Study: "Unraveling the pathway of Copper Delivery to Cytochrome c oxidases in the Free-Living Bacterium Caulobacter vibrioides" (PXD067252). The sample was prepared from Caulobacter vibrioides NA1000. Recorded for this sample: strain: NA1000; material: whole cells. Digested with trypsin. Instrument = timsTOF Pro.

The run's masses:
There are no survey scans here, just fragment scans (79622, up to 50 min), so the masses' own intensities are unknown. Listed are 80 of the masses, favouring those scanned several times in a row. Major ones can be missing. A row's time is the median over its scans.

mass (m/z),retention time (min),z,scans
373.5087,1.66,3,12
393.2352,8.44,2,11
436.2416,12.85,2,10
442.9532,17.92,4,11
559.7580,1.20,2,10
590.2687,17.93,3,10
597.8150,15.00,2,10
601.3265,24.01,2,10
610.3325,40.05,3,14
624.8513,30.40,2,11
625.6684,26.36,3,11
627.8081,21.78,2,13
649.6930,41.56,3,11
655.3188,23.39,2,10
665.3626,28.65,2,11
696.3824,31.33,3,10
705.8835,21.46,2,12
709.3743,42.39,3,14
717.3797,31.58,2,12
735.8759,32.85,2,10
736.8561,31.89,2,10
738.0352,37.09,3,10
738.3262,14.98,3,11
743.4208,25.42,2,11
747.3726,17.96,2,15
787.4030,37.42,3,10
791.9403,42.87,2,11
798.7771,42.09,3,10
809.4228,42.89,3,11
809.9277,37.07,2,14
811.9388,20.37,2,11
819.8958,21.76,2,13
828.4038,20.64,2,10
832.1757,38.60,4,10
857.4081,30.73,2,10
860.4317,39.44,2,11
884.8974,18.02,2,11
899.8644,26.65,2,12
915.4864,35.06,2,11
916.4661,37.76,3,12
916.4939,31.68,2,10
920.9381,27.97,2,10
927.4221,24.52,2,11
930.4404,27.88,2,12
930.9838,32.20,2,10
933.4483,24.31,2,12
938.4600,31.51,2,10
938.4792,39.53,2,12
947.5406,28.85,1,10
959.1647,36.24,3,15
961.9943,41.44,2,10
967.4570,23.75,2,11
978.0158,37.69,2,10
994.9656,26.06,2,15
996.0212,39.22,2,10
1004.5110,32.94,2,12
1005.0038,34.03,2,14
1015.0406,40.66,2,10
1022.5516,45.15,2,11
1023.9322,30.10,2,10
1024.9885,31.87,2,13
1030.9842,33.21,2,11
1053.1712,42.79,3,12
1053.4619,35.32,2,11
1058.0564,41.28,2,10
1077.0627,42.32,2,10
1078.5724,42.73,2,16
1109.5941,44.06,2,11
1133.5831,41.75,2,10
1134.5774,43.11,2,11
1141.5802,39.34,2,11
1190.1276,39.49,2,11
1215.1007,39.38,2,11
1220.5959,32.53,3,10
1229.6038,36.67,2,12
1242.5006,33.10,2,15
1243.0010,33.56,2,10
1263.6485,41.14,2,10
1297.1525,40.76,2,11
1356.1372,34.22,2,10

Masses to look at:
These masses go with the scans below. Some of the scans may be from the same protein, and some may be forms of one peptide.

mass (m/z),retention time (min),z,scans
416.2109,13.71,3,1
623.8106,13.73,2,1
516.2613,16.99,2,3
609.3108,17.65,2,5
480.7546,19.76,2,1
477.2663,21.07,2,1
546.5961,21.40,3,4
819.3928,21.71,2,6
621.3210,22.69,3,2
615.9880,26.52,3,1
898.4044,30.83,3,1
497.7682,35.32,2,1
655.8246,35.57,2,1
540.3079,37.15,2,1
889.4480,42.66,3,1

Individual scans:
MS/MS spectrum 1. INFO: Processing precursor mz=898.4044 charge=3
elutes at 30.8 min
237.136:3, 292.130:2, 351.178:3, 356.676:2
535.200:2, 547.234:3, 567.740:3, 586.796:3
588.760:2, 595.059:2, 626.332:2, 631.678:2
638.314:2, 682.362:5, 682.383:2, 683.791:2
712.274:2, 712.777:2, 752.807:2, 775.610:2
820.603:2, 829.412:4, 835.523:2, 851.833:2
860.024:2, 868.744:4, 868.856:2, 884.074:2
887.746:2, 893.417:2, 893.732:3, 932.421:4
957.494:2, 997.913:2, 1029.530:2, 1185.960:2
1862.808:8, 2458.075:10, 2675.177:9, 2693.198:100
Suggested sequence: VHNTGHWTQDGC(cam)EVDQFEQHIR, low
Protein: N5-carboxyaminoimidazole ribonucleotide synthase (purK, A0A0H3CBG8), if the peptide is right
What each peak is:
b2	237.136
b3	351.178
b10++	588.760
y5	682.362
b13-H2O++	752.807
b15++	868.856
y7	957.494
b17-NH3++	997.913
parent	2693.198

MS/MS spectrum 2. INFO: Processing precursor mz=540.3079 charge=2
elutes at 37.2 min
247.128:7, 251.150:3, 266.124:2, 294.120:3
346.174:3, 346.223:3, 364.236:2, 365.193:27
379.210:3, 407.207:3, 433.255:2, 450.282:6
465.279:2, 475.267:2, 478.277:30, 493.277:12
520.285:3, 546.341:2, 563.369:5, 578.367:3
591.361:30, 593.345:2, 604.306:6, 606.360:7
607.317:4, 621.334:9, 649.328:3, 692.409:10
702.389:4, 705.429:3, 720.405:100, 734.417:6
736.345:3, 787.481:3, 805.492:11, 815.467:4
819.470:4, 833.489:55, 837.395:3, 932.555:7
Suggested sequence: VQHLLEIVE, high
Protein: Large ribosomal subunit protein uL30 (rpmD, B8H4F2)
What each peak is:
y2	247.128
internal HL	251.150
internal QH	266.124
internal HLL	364.236
b3	365.193
internal QHL	379.210
a4	450.282
b4	478.277
internal HLLE	493.277
a5	563.369
b5	591.361
a6	692.409
b6-H2O	702.389
b6	720.405
a7	805.492
b7	833.489
b8	932.555

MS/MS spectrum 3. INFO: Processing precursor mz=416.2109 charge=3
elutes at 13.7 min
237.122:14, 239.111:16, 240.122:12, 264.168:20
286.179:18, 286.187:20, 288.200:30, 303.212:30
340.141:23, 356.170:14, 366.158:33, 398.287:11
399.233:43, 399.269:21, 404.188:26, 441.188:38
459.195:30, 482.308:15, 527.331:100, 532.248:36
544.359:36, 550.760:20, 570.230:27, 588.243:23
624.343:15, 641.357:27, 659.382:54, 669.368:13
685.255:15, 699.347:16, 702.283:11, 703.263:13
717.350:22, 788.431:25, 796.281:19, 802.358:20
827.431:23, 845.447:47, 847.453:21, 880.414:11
Suggested sequence: HTYGEDQIRK, high
Protein: Aminopeptidase N (CCNA_03680, A0A0H3CCT8)
What each peak is:
b2	239.111
y4-NH3++	264.168
y2-NH3	286.187
y2	303.212
y3-H2O	398.287
y3-NH3	399.269
b4-H2O	441.188
b4	459.195
y4-NH3	527.331
y4	544.359
b9++	550.760
b5-H2O	570.230
b5	588.243
y5	659.382
b6-H2O	685.255
b6	703.263
y6	788.431
y7-H2O	827.431
y7	845.447

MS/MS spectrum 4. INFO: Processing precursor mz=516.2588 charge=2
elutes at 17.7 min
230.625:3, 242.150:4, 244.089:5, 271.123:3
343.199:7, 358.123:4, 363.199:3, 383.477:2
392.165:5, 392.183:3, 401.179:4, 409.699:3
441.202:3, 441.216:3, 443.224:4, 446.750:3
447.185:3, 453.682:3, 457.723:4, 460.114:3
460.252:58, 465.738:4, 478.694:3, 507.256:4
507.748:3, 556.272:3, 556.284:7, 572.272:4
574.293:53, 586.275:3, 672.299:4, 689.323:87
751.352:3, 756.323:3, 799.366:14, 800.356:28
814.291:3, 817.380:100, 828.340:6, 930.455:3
Suggested sequence: TLQDNPSTR, high
Protein: Large ribosomal subunit protein uL30 (rpmD, B8H4F2)
What each peak is:
y4++	230.625
internal LQ	242.150
b3	343.199
y3	363.199
b4-NH3	441.202
y4-NH3	443.224
y4	460.252
y8++	465.738
parent-H2O++	507.256
parent-NH3++	507.748
y5-H2O	556.284
b5	572.272
y5	574.293
y6-NH3	672.299
y6	689.323
y7-H2O	799.366
y7-NH3	800.356
y7	817.380
y8	930.455

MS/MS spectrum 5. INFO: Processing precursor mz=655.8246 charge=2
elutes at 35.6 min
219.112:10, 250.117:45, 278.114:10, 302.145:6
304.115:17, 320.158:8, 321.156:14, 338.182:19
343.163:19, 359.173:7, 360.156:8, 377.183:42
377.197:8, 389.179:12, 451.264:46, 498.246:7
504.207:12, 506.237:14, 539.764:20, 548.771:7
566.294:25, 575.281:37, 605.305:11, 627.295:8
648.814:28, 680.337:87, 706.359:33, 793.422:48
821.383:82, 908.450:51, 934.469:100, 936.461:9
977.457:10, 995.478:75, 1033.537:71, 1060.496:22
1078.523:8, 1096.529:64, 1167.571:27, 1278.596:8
Suggested sequence: NYVIDTVEMAR, high
Protein: Protease HtpX homolog (htpX, B8H051)
What each peak is:
a2	250.117
b2	278.114
b3-H2O	359.173
b3-NH3	360.156
b3	377.183
y3	377.197
y4	506.237
y5	605.305
y6	706.359
y7	821.383
y9	1033.537

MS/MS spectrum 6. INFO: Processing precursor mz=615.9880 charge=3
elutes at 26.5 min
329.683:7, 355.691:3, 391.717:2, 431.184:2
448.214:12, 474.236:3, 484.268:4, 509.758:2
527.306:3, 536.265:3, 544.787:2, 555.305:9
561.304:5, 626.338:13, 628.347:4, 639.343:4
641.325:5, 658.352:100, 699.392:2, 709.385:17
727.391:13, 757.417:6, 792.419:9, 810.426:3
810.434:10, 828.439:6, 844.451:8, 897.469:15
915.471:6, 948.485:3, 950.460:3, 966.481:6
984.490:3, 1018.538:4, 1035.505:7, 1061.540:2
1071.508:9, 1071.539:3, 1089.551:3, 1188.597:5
Suggested sequence: RPVMAATTSSSVPLSGER, high
Protein: Protease HtpX homolog (htpX, B8H051)
What each peak is:
y6++	329.683
b7-NH3++	355.691
y4-NH3	431.184
y4	448.214
b4	484.268
y10++	509.758
b11-H2O++	536.265
b5	555.305
y5	561.304
b6	626.338
y6-NH3	641.325
y6	658.352
a7	699.392
b7-H2O	709.385
b7	727.391
y7	757.417
b8-H2O	810.426
b8	828.439
y8	844.451
b9-H2O	897.469
b9	915.471
b10-H2O	984.490
a11	1061.540
b11-H2O	1071.539
b11	1089.551
b12	1188.597

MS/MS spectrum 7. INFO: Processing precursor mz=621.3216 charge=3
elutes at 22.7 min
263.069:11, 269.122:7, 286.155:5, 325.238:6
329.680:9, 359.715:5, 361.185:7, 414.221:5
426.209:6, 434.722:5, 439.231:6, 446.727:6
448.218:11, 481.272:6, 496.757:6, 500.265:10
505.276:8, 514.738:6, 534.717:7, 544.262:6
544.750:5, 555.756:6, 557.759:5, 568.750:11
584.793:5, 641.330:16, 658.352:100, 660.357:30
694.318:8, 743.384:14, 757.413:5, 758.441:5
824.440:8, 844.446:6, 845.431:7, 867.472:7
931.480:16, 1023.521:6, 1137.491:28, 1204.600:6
Against scan 6, this peptide measures about 16.00 Da heavier. The peaks in common include that scan's y4, y6, y6++ and y7. Shifted by that mass: that scan's b4 to 500.265, b7 to 743.384, b8 to 844.446, b9 to 931.480, b12 to 1204.600.
Suggested sequence: RPVM(ox)AATTSSSVPLSGER, high
Protein: Protease HtpX homolog (htpX, B8H051)
What each peak is:
b5++	286.155
a3	325.238
y6++	329.680
y3	361.185
y8-NH3++	414.221
y4	448.218
b4	500.265
y5-NH3	544.262
b11-NH3++	544.750
y6-NH3	641.330
y6	658.352
b7	743.384
y7	757.413
b8	844.446
b9-CH4SO	867.472
b9	931.480
b12	1204.600

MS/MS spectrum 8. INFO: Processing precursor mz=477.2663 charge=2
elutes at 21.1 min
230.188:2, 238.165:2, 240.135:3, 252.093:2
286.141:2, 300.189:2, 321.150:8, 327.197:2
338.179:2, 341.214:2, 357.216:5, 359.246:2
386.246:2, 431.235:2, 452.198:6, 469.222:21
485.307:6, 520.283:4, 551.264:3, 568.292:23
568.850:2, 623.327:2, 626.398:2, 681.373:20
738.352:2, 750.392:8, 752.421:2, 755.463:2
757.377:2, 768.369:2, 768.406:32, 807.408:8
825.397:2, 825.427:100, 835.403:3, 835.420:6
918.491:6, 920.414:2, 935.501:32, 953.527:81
Suggested sequence: KGSLVMYR, high
Protein: Aminopeptidase N (CCNA_03680, A0A0H3CCT8)
What each peak is:
internal SLV	300.189
y2	338.179
internal SLVM	431.235
y3-NH3	452.198
y3	469.222
b5	485.307
y4-NH3	551.264
y4	568.292
y5	681.373
y6-H2O	750.392
y6	768.406
y7	825.427
parent	953.527

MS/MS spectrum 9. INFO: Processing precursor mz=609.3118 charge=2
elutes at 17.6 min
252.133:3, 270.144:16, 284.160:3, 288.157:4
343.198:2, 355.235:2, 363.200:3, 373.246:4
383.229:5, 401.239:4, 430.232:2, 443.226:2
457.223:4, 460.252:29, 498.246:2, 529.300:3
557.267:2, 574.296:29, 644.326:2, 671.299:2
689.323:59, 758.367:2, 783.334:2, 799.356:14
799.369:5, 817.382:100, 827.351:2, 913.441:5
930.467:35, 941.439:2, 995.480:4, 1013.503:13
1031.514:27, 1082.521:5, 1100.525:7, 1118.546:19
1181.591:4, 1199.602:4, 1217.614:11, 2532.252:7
Against scan 4, the neutral mass is about 186.11 Da heavier. Recurring here: that scan's y3, y4, y5, y6, y7 and y8. Shifted by that mass: that scan's b3 to 529.300 (b5 here), b5 to 758.367 (b7 here).
Suggested sequence: VSTLQDNPSTR, high
Protein: Large ribosomal subunit protein uL30 (rpmD, B8H4F2)
What each peak is:
b3-H2O	270.144
b3	288.157
internal TLQ	343.198
y3	363.200
a4	373.246
b4-H2O	383.229
b4	401.239
internal STLQ	430.232
y4-NH3	443.226
y8-NH3++	457.223
y4	460.252
b5	529.300
y5-NH3	557.267
y5	574.296
b6	644.326
y6	689.323
b7	758.367
y7-H2O	799.369
y7	817.382
y8-NH3	913.441
y8	930.467
y9-H2O	1013.503
y9	1031.514
y10	1118.546
parent	1217.614

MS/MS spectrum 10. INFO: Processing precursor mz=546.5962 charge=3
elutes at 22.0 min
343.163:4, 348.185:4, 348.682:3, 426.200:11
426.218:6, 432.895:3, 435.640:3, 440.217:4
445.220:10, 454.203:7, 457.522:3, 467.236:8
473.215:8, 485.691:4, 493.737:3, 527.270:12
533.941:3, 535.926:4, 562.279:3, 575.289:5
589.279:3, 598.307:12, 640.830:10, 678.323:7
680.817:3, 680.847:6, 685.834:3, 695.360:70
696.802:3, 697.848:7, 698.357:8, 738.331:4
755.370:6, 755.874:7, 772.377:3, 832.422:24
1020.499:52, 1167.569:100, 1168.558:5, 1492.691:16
Suggested sequence: GADNLFSTHPATHNR, high
Protein: Protease HtpX homolog (htpX, B8H051)
What each peak is:
internal DNL	343.163
y6++	348.185
y3	426.218
y8++	467.236
internal FSTH	473.215
y4	527.270
y5	598.307
y11++	640.830
y6	695.360
y12++	697.848
y13++	755.370
y13++ 13C	755.874
y7	832.422
y9	1020.499
y10	1167.569
y13-NH3	1492.691

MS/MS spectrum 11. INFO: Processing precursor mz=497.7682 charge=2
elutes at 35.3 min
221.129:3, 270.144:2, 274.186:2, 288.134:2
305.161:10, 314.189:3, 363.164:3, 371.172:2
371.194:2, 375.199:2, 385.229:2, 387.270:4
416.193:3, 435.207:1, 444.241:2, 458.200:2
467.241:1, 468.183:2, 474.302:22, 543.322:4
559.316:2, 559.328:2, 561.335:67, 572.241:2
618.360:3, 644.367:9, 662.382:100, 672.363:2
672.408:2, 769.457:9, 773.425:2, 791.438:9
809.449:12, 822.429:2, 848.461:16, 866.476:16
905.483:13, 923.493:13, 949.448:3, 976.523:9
Suggested sequence: not identified

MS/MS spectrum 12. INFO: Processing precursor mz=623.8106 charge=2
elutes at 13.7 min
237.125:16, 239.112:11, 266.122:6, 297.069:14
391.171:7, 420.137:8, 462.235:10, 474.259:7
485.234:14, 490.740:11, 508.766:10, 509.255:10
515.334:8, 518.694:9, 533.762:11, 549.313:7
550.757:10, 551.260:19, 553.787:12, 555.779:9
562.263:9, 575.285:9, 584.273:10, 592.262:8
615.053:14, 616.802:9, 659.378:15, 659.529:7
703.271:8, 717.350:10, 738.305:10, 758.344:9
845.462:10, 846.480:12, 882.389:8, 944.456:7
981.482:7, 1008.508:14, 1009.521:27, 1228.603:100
Same neutral mass as scan 3, in a different charge state and at about the same time. Recurring here: that scan's b2, b6, b9++, y5 and y7.
Suggested sequence: HTYGEDQIRK, fairly high
Protein: Aminopeptidase N (CCNA_03680, A0A0H3CCT8)
What each peak is:
b2	239.112
b9++	550.757
y5	659.378
b6	703.271
y7	845.462
y8	1008.508

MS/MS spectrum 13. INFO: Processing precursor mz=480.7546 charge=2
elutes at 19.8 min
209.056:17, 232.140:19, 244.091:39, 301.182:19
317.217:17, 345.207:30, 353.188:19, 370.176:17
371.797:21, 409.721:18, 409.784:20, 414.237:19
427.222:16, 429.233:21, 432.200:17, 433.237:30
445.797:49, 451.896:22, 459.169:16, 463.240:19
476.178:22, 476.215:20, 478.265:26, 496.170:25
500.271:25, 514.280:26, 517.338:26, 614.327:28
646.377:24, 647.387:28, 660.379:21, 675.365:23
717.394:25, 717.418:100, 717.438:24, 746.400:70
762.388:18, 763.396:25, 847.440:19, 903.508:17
Suggested sequence: DQAESIVAK, medium
Protein: N5-carboxyaminoimidazole ribonucleotide synthase (purK, A0A0H3CBG8), if the peptide is right
What each peak is:
b2	244.091
y3	317.217
y8-H2O++	414.237
internal ESIV	429.233
y5	517.338
y6	646.377
y7	717.418

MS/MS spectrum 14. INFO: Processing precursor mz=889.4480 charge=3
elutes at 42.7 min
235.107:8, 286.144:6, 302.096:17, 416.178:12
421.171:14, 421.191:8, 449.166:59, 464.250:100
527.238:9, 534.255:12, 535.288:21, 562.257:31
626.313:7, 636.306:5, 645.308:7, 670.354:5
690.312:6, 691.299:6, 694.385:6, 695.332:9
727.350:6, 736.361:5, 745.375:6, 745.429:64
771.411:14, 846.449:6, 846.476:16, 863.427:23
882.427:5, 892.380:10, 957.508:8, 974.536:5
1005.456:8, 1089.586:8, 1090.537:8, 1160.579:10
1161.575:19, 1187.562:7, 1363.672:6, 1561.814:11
Suggested sequence: DADFIQSDITVTTVADQTPIAPGYK, high
Protein: Aminopeptidase N (CCNA_03680, A0A0H3CCT8)
What each peak is:
b3	302.096
internal ADQT	416.178
a4	421.171
b4	449.166
y4	464.250
a5	534.255
y5	535.288
b5	562.257
b6	690.312
y7	745.429
y8	846.476
b8	892.380
y9-NH3	957.508
y9	974.536
b9	1005.456
y11	1160.579
b11-H2O	1187.562

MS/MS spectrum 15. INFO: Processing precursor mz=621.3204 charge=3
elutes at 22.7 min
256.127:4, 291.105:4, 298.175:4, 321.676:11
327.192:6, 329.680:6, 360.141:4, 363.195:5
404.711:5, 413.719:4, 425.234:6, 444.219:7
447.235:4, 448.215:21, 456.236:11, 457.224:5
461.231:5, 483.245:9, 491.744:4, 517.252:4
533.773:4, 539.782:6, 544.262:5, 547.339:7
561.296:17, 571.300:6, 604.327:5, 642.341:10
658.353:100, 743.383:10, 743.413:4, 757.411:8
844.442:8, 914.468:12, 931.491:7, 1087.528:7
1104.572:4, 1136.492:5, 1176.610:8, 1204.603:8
The same precursor as scan 7 and at about the same time. Recurring here: that scan's b7, b8, b12, y4, y6, y6++ and y7.
Suggested sequence: RPVM(ox)AATTSSSVPLSGER, high
Protein: Protease HtpX homolog (htpX, B8H051)
What each peak is:
internal PLS	298.175
b6++	321.676
y6++	329.680
b7-H2O++	363.195
b8-H2O++	413.719
y4	448.215
b9-H2O++	457.224
b4-NH3	483.245
y5-NH3	544.262
y5	561.296
b5	571.300
b6	642.341
y6	658.353
b7	743.383
y7	757.411
b8	844.442
y9-NH3	914.468
y9	931.491
b11-H2O	1087.528
a12	1176.610
b12	1204.603

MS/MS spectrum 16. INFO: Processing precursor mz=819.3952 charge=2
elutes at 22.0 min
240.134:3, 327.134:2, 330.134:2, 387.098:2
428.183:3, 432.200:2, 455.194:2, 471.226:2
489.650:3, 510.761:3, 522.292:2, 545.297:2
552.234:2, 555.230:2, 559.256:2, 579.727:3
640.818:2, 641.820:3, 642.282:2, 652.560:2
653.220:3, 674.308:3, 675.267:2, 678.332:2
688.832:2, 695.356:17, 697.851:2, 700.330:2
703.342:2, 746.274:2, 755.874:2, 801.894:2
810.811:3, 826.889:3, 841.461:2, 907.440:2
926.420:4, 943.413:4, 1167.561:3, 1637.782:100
The same neutral mass as scan 10, in a different charge state and at about the same time. The peaks in common include scan 10's y6, y10, y11++ and y12++.
Suggested sequence: GADNLFSTHPATHNR, fairly high
Protein: Protease HtpX homolog (htpX, B8H051)
What each peak is:
b5	471.226
y9++	510.761
y11++	640.818
y6-NH3	678.332
y12-H2O++	688.832
y6	695.356
y12++	697.851
b9	943.413
y10	1167.561
parent	1637.782

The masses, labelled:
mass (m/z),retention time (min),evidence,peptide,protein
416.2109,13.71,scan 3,HTYGEDQIRK,Aminopeptidase N (A0A0H3CCT8)
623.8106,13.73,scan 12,HTYGEDQIRK,Aminopeptidase N (A0A0H3CCT8)
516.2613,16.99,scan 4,TLQDNPSTR,rpmD
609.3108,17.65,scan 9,VSTLQDNPSTR,rpmD
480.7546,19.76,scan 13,DQAESIVAK (uncertain),"purK, if the peptide is right"
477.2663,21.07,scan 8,KGSLVMYR,Aminopeptidase N (A0A0H3CCT8)
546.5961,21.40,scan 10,GADNLFSTHPATHNR,htpX
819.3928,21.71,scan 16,GADNLFSTHPATHNR,htpX
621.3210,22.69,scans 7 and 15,RPVM(ox)AATTSSSVPLSGER,htpX
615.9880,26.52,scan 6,RPVMAATTSSSVPLSGER,htpX
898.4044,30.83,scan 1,VHNTGHWTQDGC(cam)EVDQFEQHIR (uncertain),"purK, if the peptide is right"
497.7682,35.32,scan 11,not assigned,-
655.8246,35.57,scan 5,NYVIDTVEMAR,htpX
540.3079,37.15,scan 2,VQHLLEIVE,rpmD
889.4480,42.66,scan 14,DADFIQSDITVTTVADQTPIAPGYK,Aminopeptidase N (A0A0H3CCT8)

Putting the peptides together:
- Scans 2, 4 and 9: 3 peptides of Large ribosomal subunit protein uL30 (rpmD, B8H4F2). These scans cover residues 37-47 and 53-61 of its 61 residues.
- Scans 3, 8, 12 and 14: 3 peptides of Aminopeptidase N (CCNA_03680, A0A0H3CCT8). These scans cover residues 783-807, 971-980 and 1016-1023 of its 1195 residues.
- Scans 5, 6, 7, 10, 15 and 16: 3 peptides of Protease HtpX homolog (htpX, B8H051). These scans cover residues 72-82, 265-279 and 294-311 of its 316 residues.